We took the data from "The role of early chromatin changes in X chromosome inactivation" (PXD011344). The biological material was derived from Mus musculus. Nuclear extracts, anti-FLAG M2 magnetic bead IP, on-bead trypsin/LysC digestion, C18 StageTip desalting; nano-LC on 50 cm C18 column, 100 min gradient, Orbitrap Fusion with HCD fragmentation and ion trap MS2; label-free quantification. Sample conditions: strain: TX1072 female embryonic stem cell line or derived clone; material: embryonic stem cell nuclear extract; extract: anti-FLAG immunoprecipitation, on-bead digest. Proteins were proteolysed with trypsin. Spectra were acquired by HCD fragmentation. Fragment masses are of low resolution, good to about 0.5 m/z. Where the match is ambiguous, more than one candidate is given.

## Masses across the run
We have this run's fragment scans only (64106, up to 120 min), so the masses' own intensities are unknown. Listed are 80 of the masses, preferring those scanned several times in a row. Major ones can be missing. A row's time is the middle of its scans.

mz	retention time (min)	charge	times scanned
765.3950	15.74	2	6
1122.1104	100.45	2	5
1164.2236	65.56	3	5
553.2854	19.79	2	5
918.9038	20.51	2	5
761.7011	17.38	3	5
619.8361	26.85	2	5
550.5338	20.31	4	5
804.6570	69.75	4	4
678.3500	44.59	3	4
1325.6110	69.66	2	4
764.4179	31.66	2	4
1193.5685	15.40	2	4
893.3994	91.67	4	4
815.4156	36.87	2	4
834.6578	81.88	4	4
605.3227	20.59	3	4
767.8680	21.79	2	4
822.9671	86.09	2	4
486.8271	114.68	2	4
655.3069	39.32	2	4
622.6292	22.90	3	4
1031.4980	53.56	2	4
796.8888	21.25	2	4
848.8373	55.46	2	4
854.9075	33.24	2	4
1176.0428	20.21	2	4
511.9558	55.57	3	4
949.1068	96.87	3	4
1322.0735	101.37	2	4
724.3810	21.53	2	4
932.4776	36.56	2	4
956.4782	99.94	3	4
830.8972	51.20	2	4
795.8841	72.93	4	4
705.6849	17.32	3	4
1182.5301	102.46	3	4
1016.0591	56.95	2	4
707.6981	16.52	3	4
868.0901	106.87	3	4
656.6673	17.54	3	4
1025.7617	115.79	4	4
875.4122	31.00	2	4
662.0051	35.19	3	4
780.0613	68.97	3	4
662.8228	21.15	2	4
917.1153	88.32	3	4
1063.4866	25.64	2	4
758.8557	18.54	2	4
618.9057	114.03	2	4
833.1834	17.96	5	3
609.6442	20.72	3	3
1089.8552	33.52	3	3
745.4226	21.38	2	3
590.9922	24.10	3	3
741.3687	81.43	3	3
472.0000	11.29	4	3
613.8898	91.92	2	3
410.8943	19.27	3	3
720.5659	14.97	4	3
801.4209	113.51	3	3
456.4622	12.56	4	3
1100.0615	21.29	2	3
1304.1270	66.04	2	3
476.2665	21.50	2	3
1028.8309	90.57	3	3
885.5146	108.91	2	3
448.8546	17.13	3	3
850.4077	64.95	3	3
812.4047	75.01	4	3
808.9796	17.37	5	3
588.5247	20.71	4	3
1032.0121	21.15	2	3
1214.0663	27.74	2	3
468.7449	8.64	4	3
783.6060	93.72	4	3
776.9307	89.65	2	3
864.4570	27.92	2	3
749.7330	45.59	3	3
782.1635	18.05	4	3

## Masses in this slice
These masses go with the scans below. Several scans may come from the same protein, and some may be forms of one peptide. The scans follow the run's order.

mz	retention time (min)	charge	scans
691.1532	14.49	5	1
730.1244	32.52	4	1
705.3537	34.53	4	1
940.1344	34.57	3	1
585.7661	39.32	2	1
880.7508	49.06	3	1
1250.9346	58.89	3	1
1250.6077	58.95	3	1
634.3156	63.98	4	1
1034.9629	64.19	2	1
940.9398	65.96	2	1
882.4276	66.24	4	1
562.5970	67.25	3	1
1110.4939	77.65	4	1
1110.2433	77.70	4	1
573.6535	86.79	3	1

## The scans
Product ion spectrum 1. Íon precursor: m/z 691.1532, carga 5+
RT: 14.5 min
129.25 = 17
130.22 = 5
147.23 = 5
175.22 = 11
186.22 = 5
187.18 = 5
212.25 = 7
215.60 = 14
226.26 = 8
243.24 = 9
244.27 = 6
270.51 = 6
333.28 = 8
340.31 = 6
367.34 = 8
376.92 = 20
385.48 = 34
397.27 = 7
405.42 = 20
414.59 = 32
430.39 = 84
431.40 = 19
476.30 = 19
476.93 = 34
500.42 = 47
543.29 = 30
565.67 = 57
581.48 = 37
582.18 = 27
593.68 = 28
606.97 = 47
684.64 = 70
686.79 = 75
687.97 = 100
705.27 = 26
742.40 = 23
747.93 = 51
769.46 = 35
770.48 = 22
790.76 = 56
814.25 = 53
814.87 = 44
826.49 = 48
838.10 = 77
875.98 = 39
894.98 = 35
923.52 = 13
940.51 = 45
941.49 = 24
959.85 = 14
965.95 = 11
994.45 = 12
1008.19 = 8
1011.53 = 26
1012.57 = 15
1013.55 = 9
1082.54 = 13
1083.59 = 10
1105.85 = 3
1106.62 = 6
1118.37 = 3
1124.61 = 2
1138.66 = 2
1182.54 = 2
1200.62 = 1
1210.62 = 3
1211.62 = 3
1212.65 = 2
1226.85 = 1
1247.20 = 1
Match: RGPARPRPAPAIGEAEDKENQQAANGPNQPSAR via the M+1 peak (confidence 0.85)
Annotated peaks:
a1	129.25
y1	175.22
a2	186.22
y4 2+	215.60
y3	333.28
y7 2+	385.48
y4	430.39
y4 13C	431.40
b16 3+	543.29
b17 3+	581.48
b20 3+ or b14-H2O 2+	705.27
b21 3+	747.93
y7	769.46
y7 13C	770.48
b22 3+	790.76
b16 2+	814.25
y8	826.49
b24 3+	838.10
b25 3+	875.98
b26 3+	894.98
y9-NH3	923.52
y9	940.51
y9 13C	941.49
y10-NH3	994.45
b29 3+	1008.19
y10	1011.53
y10 13C	1012.57
y11	1082.54
y11 13C	1083.59
y12	1210.62
y12 13C	1211.62

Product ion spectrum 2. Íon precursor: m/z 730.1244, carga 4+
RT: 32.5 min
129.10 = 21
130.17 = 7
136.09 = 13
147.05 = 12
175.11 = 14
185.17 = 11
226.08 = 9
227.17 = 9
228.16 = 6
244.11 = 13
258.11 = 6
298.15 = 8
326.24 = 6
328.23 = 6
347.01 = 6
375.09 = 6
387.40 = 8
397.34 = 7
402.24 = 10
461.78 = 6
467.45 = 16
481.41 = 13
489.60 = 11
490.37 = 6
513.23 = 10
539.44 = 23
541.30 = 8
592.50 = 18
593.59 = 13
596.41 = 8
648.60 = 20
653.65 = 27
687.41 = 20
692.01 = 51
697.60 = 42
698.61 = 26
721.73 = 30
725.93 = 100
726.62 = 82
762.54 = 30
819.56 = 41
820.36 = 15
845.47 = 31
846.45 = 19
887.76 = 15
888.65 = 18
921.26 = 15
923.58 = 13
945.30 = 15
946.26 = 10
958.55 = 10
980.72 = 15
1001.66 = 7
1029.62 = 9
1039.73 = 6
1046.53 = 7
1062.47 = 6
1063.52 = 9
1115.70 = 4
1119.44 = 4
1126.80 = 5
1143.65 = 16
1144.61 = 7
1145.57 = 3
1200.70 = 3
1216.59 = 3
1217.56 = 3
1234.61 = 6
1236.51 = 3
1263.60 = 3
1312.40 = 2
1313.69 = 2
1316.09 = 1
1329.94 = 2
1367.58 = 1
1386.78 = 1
Match: RSATINSDIANHNMVSEVPPERPNIR (confidence 0.98)
Annotated peaks:
a1	129.10
y1	175.11
b2-H2O	226.08
b2-NH3	227.17
b2	244.11
b3-NH3	298.15
y5 2+	328.23
y3	402.24
y4-H2O	481.41
y9 2+	539.44
y15 3+	592.50
y18 3+	692.01
precursor-H2O 4+	725.93
y13 2+	762.54
y14 2+	819.56
b8	845.47
b8 13C	846.45
b17 2+ or y25 3+	921.26
y16 2+	945.30
b9	958.55
y17 2+	980.72
a10	1001.66
b10	1029.62
a11	1115.70
b11	1143.65
b11 13C	1144.61
b12-NH3	1263.60

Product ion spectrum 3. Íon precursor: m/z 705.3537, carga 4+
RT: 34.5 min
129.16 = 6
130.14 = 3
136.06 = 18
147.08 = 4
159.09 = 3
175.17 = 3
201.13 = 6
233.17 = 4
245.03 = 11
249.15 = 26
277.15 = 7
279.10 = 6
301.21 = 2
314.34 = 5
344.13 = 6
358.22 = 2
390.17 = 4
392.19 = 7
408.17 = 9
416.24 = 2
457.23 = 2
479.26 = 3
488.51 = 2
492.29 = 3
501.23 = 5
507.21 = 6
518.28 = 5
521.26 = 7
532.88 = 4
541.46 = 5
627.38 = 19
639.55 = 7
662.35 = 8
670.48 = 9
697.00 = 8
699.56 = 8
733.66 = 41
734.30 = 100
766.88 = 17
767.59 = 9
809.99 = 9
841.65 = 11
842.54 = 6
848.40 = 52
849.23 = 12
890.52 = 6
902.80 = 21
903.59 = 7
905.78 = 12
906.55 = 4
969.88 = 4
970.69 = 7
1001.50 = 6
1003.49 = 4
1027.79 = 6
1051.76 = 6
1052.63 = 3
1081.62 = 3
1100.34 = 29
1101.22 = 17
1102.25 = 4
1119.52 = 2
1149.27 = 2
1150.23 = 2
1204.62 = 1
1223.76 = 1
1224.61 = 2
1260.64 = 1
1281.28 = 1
Match: IYDEVPYEKVQDEEPQRPTGAQVK (confidence 0.99)
Annotated peaks:
y1-H2O	129.16
immonium Y	136.06
y1	147.08
a2	249.15
b2	277.15
b3	392.19
b4	521.26
y10 2+	541.46
y12 2+	670.48
y19 3+ or b18-H2O 3+	733.66
y20 3+	766.88
y21 3+ or b21-H2O 3+	809.99
y15 2+	841.65
y22 3+	848.40
y23 3+	902.80
y16 2+	905.78
y10	1081.62
y19 2+	1100.34

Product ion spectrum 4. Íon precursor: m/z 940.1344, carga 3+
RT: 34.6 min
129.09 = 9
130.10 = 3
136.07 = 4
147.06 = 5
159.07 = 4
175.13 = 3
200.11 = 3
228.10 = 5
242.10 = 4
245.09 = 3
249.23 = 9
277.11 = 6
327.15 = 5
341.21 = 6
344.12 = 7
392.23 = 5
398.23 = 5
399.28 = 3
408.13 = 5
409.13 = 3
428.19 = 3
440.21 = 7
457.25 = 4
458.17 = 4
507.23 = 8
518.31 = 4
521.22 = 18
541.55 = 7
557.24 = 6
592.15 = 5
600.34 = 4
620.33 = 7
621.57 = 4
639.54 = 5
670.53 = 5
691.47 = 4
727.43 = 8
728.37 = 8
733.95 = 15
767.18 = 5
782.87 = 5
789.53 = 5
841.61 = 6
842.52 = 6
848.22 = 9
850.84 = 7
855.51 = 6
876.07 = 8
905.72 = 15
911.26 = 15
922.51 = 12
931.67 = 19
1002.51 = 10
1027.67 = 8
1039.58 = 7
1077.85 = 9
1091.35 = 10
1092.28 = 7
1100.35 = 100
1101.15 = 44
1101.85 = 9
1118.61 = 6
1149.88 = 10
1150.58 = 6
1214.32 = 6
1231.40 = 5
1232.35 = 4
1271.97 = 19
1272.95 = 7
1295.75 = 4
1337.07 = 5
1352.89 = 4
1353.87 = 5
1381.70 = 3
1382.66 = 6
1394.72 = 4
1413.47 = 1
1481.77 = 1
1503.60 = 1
The same neutral mass as scan 3, at another charge and at about the same time. Shared peaks include scan 3's b3, b4, y1, y12 2+, y15 2+, y16 2+, y19 2+ and y22 3+.
Match: IYDEVPYEKVQDEEPQRPTGAQVK (confidence 0.90)
Annotated peaks:
y1-H2O	129.09
immonium Y	136.07
y1	147.06
a2	249.23
b2	277.11
b3	392.23
b4	521.22
b5	620.33
y12 2+	670.53
y19 3+	733.95
y15 2+	841.61
y22 3+	848.22
y16 2+	905.72
y19-H2O 2+ or y19-NH3 2+	1091.35
y19 2+	1100.35
y20 2+	1149.88
y22 2+	1271.97

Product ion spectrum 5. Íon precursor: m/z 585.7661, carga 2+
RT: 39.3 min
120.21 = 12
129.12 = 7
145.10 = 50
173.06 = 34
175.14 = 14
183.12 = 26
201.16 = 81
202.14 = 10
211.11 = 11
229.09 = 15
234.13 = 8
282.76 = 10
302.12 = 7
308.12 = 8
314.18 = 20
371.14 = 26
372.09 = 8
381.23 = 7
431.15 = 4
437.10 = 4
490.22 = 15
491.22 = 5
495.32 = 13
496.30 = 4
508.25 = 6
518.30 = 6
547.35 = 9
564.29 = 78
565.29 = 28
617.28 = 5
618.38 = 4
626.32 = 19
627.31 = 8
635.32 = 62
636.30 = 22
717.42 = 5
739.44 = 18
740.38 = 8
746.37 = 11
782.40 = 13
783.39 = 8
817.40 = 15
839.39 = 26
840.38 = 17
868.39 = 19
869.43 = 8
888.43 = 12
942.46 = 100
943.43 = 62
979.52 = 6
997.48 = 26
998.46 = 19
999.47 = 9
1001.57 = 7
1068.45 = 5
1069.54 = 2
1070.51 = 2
Match: EVCGFAPYER (confidence 0.99)
Annotated peaks:
immonium F	120.21
y1	175.14
a2	201.16
b2-H2O	211.11
b2	229.09
b3-H2O	314.18
b4-H2O	371.14
a5	508.25
b5-H2O	518.30
y4-NH3	547.35
y4	564.29
y4 13C	565.29
y5-H2O	617.28
y5	635.32
y5 13C	636.30
y6	782.40
y6 13C	783.39
y7	839.39
y7 13C	840.38
y8	942.46
y8 13C	943.43

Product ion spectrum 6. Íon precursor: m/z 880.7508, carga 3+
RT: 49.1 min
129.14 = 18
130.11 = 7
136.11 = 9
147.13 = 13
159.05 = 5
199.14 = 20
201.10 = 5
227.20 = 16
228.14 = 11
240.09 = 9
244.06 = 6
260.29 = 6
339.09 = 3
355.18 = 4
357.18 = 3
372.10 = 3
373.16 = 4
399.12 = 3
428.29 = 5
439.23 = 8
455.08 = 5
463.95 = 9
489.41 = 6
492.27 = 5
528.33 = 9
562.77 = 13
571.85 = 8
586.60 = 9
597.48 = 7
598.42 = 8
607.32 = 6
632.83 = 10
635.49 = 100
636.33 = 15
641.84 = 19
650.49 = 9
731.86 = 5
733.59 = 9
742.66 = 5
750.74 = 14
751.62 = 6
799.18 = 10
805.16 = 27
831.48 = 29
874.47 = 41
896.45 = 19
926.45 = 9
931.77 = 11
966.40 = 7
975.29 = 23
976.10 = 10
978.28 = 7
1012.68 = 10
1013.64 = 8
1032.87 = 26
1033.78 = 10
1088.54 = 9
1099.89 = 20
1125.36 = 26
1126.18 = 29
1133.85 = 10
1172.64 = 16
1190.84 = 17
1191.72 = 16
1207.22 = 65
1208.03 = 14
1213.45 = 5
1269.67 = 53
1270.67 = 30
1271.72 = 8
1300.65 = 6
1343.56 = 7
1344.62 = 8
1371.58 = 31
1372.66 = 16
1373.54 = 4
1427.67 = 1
Match: AGDGRPCPTAESASAPPEDPNVNFLK (confidence 0.99)
Annotated peaks:
b2 or y1-H2O	129.14
y1	147.13
b3	244.06
y2	260.29
b9 2+	428.29
b5-H2O	439.23
b10 2+	463.95
b11 2+	528.33
b12 2+	571.85
b13-H2O 2+	598.42
b13 2+	607.32
y11 2+	635.49
b14-H2O 2+	641.84
y7	831.48
precursor-H2O 3+	874.47
b19-H2O 2+	896.45
b10	926.45
y10	1172.64
b13	1213.45
y11	1269.67
y11 13C	1270.67
b14	1300.65
b15	1371.58
b15 13C	1372.66
y13	1427.67

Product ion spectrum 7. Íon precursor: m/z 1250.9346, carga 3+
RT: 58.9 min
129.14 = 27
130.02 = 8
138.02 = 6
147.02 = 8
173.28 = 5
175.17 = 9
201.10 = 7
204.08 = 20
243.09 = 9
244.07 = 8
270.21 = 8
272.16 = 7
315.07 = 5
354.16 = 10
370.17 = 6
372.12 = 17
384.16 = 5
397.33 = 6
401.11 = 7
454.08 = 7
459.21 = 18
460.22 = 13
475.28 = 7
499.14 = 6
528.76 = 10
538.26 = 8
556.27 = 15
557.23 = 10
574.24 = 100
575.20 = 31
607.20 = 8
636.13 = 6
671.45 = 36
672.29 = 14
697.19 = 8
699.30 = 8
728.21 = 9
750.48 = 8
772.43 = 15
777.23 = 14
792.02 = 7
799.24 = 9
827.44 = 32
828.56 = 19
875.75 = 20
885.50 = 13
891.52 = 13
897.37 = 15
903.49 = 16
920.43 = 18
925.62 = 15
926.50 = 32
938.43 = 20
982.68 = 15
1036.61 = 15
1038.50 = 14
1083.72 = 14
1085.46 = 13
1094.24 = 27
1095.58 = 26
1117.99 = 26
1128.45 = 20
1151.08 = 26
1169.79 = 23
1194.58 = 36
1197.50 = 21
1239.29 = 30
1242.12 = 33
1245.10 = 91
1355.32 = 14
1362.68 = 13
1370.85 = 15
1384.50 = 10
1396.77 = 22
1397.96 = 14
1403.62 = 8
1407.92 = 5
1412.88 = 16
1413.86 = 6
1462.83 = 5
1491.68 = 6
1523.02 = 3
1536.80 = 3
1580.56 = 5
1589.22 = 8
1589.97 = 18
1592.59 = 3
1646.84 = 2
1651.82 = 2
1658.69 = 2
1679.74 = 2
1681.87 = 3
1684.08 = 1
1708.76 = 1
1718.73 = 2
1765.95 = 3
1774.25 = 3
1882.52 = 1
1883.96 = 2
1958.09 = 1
Match: GGKESDPGVVTQ(deam)DVNTTTAVLQNENEYMTPVRDGK (confidence 0.70); GGKESDPGVVTQDVN(deam)TTTAVLQNENEYMTPVRDGK (confidence 0.10)
Too few site-determining ions to place the modification firmly.
Annotated peaks, assuming the first:
y1-H2O	129.14
y1	147.02
y2	204.08
b3	243.09
b4-H2O	354.16
b4	372.12
b5	459.21
y4	475.28
b6-H2O	556.27
b6	574.24
b6 13C	575.20
y6	671.45
y6 13C	672.29
b8	728.21
y7	772.43
b9	827.44
b9 13C	828.56
y8-H2O or b18-H2O 2+	885.50
y15 2+	897.37
y8	903.49
b10	926.50
y17 2+	982.68
y19 2+	1083.72
precursor-H2O 3+	1245.10
y24 2+	1362.68
y26 2+	1462.83
b30 2+ or y29 2+	1589.22
y30 2+	1646.84
b33 2+	1774.25
b20	1958.09

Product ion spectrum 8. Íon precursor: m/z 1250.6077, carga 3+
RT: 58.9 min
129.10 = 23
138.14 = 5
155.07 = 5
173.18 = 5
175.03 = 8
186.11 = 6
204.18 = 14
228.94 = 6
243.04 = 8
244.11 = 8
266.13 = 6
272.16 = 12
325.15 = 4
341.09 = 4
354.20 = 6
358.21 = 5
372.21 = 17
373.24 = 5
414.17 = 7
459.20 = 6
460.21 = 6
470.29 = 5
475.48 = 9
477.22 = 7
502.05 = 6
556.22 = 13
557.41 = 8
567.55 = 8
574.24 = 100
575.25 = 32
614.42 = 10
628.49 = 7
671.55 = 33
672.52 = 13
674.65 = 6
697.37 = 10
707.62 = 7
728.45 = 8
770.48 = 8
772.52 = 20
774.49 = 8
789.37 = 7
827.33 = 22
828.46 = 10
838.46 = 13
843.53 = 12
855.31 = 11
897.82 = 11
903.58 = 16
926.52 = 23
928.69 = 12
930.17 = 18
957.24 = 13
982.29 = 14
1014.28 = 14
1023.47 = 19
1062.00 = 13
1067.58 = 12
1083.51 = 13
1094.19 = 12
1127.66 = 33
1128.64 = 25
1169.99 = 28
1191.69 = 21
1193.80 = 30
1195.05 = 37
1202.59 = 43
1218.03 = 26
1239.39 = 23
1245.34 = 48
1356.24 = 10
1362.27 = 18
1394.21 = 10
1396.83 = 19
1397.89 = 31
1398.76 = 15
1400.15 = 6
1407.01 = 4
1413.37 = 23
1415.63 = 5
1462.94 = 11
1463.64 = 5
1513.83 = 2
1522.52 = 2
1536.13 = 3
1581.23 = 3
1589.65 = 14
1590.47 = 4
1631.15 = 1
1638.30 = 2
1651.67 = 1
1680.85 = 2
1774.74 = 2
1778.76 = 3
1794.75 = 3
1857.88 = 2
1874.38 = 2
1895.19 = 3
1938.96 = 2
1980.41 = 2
Match: GGKESDPGVVTQDVNTTTAVLQNENEYMTPVRDGK (confidence 0.95)
Annotated peaks:
y1-H2O	129.10
y2-H2O	186.11
y2	204.18
b3	243.04
b4-H2O	354.20
b4	372.21
b4 13C	373.24
b9 2+	414.17
b5	459.20
y4	475.48
b6 or y5	574.24
y6	671.55
y6 13C	672.52
b8	728.45
y7	772.52
b9	827.33
b9 13C	828.46
b17 2+	843.53
y15 2+	897.82
y8	903.58
b10	926.52
y17 2+	982.29
y19 2+	1083.51
y32 3+	1169.99
y24 2+	1362.27
y14	1680.85
b19	1857.88
b20-H2O	1938.96

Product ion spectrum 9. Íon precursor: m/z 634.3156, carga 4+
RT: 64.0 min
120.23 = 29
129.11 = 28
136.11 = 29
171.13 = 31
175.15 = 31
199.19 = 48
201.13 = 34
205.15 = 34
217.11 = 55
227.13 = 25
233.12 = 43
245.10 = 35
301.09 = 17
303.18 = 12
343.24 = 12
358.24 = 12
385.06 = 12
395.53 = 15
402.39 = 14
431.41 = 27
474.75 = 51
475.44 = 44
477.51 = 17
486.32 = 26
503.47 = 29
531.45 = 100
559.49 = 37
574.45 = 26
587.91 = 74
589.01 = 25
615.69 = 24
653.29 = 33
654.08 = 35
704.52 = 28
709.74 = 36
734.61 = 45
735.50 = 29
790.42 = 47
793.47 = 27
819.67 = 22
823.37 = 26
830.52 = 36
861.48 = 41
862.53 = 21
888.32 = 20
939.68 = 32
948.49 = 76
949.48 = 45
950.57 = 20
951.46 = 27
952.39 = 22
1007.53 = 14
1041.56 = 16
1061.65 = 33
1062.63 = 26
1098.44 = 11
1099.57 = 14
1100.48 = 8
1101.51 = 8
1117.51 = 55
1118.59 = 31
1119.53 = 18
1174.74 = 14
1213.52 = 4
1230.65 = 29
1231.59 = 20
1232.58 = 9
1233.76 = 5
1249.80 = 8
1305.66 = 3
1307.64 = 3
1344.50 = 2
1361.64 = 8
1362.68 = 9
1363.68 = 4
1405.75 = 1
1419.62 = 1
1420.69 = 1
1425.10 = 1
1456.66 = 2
Match: unknown

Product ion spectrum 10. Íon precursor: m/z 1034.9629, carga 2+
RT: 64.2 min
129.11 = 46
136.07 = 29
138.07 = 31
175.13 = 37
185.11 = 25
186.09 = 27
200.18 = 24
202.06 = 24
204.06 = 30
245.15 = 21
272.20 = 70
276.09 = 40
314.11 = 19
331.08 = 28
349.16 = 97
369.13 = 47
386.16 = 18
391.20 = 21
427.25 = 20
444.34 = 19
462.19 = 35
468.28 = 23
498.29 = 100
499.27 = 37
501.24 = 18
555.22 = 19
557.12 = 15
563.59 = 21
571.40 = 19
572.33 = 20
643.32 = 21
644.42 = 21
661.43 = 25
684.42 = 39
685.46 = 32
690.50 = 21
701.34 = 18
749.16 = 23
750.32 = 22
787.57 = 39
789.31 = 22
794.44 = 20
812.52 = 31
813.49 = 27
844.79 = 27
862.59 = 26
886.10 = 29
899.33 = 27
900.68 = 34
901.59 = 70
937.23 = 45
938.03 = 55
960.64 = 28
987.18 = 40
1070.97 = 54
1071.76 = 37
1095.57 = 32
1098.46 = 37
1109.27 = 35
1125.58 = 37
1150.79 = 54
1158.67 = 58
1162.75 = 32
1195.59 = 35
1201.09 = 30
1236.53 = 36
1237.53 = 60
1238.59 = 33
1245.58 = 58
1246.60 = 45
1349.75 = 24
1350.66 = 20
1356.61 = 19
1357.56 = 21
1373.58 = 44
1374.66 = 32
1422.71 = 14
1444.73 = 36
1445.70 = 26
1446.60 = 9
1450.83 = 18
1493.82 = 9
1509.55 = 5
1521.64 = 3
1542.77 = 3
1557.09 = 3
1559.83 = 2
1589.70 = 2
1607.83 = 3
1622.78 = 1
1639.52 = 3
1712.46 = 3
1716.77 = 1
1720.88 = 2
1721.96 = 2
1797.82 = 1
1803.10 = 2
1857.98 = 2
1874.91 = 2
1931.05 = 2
Match: NSFLYAQSCQDQWPEPR (confidence 0.99)
Annotated peaks:
immonium Y	136.07
y1	175.13
b2-NH3	185.11
b2	202.06
y2	272.20
b3-H2O	331.08
b3	349.16
b4-H2O	444.34
b4	462.19
y4	498.29
y4 13C	499.27
y5	684.42
y6-H2O	794.44
y6	812.52
y9	1158.67
y10	1245.58
y10 13C	1246.60
y11-NH3	1356.61
a12	1357.56
y11	1373.58
y11 13C	1374.66
y12	1444.73
y12 13C	1445.70
y13-H2O	1589.70
y13	1607.83
y14	1720.88
y14 13C	1721.96
b15	1797.82

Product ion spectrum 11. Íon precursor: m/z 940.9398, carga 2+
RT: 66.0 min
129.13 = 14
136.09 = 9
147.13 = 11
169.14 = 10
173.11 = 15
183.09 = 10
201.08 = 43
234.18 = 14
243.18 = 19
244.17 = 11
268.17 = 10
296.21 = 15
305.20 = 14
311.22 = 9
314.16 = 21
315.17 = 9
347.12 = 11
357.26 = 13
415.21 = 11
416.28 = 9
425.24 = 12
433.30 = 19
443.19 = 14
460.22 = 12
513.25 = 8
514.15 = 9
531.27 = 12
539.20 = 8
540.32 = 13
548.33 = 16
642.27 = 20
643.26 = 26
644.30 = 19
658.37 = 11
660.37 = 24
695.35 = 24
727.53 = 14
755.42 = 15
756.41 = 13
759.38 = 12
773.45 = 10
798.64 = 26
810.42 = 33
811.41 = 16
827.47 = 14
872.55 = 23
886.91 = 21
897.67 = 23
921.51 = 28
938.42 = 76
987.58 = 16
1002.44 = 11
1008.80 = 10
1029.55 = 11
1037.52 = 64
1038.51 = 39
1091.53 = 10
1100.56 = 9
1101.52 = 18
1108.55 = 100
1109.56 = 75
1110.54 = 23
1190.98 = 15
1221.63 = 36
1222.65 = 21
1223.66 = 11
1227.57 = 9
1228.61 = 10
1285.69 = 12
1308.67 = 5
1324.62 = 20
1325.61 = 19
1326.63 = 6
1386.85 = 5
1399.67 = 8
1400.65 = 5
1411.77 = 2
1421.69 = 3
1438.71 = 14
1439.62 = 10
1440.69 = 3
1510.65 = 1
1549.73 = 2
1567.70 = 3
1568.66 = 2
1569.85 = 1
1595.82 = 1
Match: EALENCIAVQDFDQASK (confidence 0.99)
Annotated peaks:
y1-H2O	129.13
y1	147.13
a2	173.11
b2-H2O	183.09
b2	201.08
y2	234.18
b3-H2O	296.21
y3	305.20
b3	314.16
a4 or y4-H2O	415.21
b4-H2O	425.24
y4	433.30
b4	443.19
y5-NH3	531.27
b5-H2O	539.20
b5-NH3	540.32
y5	548.33
b6-H2O	642.27
b6-NH3	643.26
b6	660.37
y6	695.35
b7-H2O	755.42
b7	773.45
y7	810.42
y7 13C	811.41
b8-NH3	827.47
y8	938.42
y9	1037.52
y9 13C	1038.51
y10-NH3	1091.53
y10	1108.55
y10 13C	1109.56
y11	1221.63
y11 13C	1222.65
y12	1324.62
y12 13C	1325.61
y13-NH3	1421.69
y13	1438.71
y13 13C	1439.62
y14-H2O	1549.73
y14	1567.70
y14 13C	1568.66

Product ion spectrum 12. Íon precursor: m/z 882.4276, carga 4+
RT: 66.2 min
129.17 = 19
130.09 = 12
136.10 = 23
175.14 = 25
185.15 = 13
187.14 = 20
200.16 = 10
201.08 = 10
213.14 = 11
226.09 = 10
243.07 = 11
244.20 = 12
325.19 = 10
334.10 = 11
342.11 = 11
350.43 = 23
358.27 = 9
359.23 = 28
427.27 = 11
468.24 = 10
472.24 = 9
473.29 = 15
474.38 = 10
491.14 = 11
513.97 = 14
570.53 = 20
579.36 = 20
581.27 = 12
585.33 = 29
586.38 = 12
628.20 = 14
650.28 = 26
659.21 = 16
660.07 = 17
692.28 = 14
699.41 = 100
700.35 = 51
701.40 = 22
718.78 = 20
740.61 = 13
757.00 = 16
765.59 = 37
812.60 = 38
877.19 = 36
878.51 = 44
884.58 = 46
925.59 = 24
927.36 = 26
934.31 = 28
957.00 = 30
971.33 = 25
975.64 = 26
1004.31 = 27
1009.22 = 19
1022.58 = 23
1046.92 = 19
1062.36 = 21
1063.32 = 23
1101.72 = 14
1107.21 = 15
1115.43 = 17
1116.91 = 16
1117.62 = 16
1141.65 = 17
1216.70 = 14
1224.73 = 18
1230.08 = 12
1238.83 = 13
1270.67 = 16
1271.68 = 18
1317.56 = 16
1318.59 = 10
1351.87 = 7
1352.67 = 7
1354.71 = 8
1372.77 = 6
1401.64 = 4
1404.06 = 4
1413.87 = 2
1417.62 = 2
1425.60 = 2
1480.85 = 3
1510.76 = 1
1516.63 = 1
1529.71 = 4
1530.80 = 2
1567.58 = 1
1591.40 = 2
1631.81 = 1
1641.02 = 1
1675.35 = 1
Match: REDAITQQNTIQNEAATLPDPGTSYLPQDPSR (confidence 0.90)
Annotated peaks:
a1	129.17
immonium Y	136.10
y1	175.14
y2-H2O	244.20
y6 2+	350.43
y3	359.23
b4	472.24
b10 2+	579.36
b5	585.33
b5 13C	586.38
y6	699.41
y6 13C	700.35
b13 2+	757.00
y14 2+	765.59
y7	812.60
y8	975.64
b11	1270.67
y12	1317.56
y12 13C	1318.59
y14	1529.71
y14 13C	1530.80

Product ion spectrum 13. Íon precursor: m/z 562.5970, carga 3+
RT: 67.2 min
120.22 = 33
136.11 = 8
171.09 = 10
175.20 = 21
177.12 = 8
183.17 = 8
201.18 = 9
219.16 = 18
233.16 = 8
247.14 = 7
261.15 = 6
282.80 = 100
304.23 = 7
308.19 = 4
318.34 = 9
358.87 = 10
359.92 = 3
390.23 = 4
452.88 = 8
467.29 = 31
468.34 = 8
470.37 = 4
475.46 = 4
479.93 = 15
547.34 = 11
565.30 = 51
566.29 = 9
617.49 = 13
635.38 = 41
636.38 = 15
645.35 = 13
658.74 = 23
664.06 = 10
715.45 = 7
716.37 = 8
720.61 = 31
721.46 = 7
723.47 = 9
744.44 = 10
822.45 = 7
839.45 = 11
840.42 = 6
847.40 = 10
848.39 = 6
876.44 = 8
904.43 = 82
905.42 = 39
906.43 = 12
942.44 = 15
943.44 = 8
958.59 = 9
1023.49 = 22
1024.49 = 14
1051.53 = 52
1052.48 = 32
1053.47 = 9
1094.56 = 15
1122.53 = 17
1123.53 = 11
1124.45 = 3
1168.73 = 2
Against scan 5, the neutral mass is about 515.25 Da heavier. Recurring here: scan 5's y1, y5, y7 and y8. Moved by the same mass: that scan's b2 to 744.44 (b6 here).
Match: DMIREVCGFAPYER (confidence 0.99)
Annotated peaks:
immonium F	120.22
immonium Y	136.11
y1	175.20
a2	219.16
b2	247.14
y4 2+	282.80
y2	304.23
y5 2+	318.34
b8 2+	452.88
y3	467.29
y3 13C	468.34
y4-NH3	547.34
y5	635.38
y5 13C	636.38
b5	645.35
y11 2+	664.06
a6	716.37
y12 2+	720.61
b6	744.44
y7-NH3	822.45
y7	839.45
y7 13C	840.42
b7	847.40
b7 13C	848.39
b8	904.43
b8 13C	905.42
y8	942.44
y8 13C	943.44
y9-H2O or a9	1023.49
b9	1051.53
b9 13C	1052.48
b10	1122.53
b10 13C	1123.53

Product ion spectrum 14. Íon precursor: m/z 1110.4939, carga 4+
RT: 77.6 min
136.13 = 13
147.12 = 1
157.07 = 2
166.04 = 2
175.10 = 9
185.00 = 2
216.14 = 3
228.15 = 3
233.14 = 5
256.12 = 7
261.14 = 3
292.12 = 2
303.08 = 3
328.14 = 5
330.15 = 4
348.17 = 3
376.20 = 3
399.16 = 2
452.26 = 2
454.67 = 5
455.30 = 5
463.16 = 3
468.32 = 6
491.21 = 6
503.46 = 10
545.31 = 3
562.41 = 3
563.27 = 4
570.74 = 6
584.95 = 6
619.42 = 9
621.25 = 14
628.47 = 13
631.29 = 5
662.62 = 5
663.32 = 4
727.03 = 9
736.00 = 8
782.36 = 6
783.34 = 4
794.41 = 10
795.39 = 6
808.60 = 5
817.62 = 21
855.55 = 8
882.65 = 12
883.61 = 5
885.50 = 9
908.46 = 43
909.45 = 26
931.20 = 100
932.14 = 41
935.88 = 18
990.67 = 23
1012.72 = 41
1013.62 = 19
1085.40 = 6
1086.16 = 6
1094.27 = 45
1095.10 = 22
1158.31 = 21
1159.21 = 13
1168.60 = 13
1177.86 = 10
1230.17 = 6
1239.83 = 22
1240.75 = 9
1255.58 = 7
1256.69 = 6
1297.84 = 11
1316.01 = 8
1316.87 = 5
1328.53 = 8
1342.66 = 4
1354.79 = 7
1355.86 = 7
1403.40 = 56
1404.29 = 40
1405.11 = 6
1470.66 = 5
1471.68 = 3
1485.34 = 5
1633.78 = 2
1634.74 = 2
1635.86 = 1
Match: RVPDYYNPYSSQYPDDYQYYPPGVRPDSICSMPAYDR via the M+1 peak (confidence 0.85)
Annotated peaks:
immonium Y	136.13
y1	175.10
a2	228.15
b2	256.12
b4	468.32
b8 2+	503.46
b9 2+	584.95
b10-H2O 2+	619.42
y5	621.25
b10 2+	628.47
b5	631.29
b12-H2O 2+	727.03
b12 2+	736.00
b6	794.41
b6 13C	795.39
b13 2+	817.62
y16 2+	882.65
b7	908.46
b7 13C	909.45
y17 2+	931.20
y24 3+	935.88
y18 2+	1012.72
y19 2+	1094.27
y20 2+	1158.31
b9	1168.60
y30 3+	1177.86
y21 2+	1239.83
b10	1255.58
b10 13C	1256.69
b11	1342.66
y24 2+	1403.40
b12	1470.66
b12 13C	1471.68
b13	1633.78
b13 13C	1634.74

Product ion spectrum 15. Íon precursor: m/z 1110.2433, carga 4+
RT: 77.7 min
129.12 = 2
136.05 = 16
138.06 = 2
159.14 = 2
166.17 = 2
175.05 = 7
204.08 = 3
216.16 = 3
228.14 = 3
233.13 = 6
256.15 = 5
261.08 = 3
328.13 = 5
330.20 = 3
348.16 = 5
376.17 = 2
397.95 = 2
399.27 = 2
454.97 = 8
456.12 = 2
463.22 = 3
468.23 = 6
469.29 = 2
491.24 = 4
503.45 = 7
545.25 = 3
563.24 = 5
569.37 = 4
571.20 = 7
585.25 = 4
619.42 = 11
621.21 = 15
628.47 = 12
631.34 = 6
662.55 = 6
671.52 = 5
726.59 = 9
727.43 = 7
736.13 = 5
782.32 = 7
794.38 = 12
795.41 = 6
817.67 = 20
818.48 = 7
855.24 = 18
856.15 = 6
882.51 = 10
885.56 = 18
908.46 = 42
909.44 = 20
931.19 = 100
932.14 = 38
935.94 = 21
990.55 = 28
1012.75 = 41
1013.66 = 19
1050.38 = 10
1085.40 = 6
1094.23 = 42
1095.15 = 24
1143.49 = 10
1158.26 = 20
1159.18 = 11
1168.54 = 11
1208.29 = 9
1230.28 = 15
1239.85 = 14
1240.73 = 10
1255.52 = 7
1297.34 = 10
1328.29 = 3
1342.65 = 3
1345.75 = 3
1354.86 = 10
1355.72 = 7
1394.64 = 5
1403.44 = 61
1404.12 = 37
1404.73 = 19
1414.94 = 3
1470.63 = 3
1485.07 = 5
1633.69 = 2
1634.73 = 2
Match: RVPDYYNPYSSQYPDDYQYYPPGVRPDSICSMPAYDR (confidence 0.98)
Annotated peaks:
a1	129.12
immonium Y	136.05
y1	175.05
a2	228.14
b2	256.15
b4	468.23
b4 13C	469.29
b8 2+	503.45
b10-H2O 2+	619.42
y5	621.21
b10 2+	628.47
b5	631.34
b6	794.38
b6 13C	795.41
b13 2+	817.67
y16 2+	882.51
b7	908.46
b7 13C	909.44
y17 2+	931.19
y24 3+	935.94
y25 3+	990.55
y18 2+	1012.75
y19 2+	1094.23
y20 2+	1158.26
b9	1168.54
b19 2+	1208.29
y21 2+	1239.85
b10	1255.52
y22 2+	1297.34
b11	1342.65
y23-H2O 2+	1345.75
y23 2+	1354.86
y24 2+	1403.44
b12	1470.63
b13	1633.69
b13 13C	1634.73

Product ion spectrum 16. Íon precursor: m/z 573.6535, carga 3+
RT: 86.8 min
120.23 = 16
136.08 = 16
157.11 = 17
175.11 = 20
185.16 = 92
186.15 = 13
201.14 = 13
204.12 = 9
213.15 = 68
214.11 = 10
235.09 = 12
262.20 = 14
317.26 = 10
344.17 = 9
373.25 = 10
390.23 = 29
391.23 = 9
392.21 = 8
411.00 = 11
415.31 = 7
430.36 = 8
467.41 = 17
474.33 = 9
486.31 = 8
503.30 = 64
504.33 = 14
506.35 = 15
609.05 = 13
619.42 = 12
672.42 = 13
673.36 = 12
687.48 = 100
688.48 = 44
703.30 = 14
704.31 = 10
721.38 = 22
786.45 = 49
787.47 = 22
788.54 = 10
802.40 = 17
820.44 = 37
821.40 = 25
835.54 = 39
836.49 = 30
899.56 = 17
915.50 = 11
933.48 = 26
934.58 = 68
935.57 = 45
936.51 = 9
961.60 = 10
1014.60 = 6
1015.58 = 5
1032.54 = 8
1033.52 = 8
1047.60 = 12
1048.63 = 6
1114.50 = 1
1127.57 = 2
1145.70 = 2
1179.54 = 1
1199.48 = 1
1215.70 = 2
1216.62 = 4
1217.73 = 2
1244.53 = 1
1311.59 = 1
Match: FSQGATEVLVLALQSR (confidence 0.99)
Annotated peaks:
y1-H2O	157.11
y1	175.11
b2	235.09
y2	262.20
y3-NH3	373.25
y3	390.23
y3 13C	391.23
b8 2+	411.00
b9 2+	467.41
y4-NH3	486.31
y4	503.30
y4 13C	504.33
b12 2+	609.05
y6	687.48
y6 13C	688.48
b7-H2O	703.30
b7	721.38
y7	786.45
y7 13C	787.47
b8-H2O	802.40
b8	820.44
b8 13C	821.40
y8	899.56
b9-H2O	915.50
b9	933.48
b10-H2O	1014.60
b10	1032.54
b11	1145.70
b12	1216.62
b12 13C	1217.73

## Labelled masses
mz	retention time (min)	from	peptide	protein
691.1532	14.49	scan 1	RGPARPRPAPAIGEAEDKENQQAANGPNQPSAR via the M+1 peak	Ybx3
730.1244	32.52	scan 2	RSATINSDIANHNMVSEVPPERPNIR	Plekha6
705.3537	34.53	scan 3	IYDEVPYEKVQDEEPQRPTGAQVK	Afap1l1
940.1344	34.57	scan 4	IYDEVPYEKVQDEEPQRPTGAQVK	Afap1l1
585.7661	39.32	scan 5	EVCGFAPYER	Rpl36
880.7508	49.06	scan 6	AGDGRPCPTAESASAPPEDPNVNFLK	Sqstm1
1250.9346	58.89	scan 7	GGKESDPGVVTQ(deam)DVNTTTAVLQNENEYMTPVRDGK (uncertain)	Ncapg, if the peptide is right
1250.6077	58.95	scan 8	GGKESDPGVVTQDVNTTTAVLQNENEYMTPVRDGK	Ncapg
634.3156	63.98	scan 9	unassigned	-
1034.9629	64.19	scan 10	NSFLYAQSCQDQWPEPR	Afap1l1
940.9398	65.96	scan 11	EALENCIAVQDFDQASK	Ncapg
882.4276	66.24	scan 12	REDAITQQNTIQNEAATLPDPGTSYLPQDPSR	Pawr
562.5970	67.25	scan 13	DMIREVCGFAPYER	Rpl36
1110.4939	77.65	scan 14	RVPDYYNPYSSQYPDDYQYYPPGVRPDSICSMPAYDR via the M+1 peak	Plekha6
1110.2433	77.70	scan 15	RVPDYYNPYSSQYPDDYQYYPPGVRPDSICSMPAYDR	Plekha6
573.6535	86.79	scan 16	FSQGATEVLVLALQSR	Afap1l1

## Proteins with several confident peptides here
- Scans 2, 14 and 15: 2 peptides of Pleckstrin homology domain-containing family A member 6 (Plekha6, Q7TQG1). These scans cover residues 9-34 and 346-382 of its 1173 residues.
- Scans 3, 4, 10 and 16: 3 peptides of Actin filament-associated protein 1-like 1 (Afap1l1, Q8BZI0). These scans cover residues 286-301 and 539-579 of its 768 residues.
- Scans 5 and 13: 2 peptides of Large ribosomal subunit protein eL36 (Rpl36, P47964). These scans cover residues 42-55 of its 105 residues.
- Scans 8 and 11: 2 peptides of Non-SMC condensin I complex, subunit G (Ncapg, E9PWG6). These scans cover residues 502-518 and 895-929 of its 1004 residues. Scan 7 may belong here too.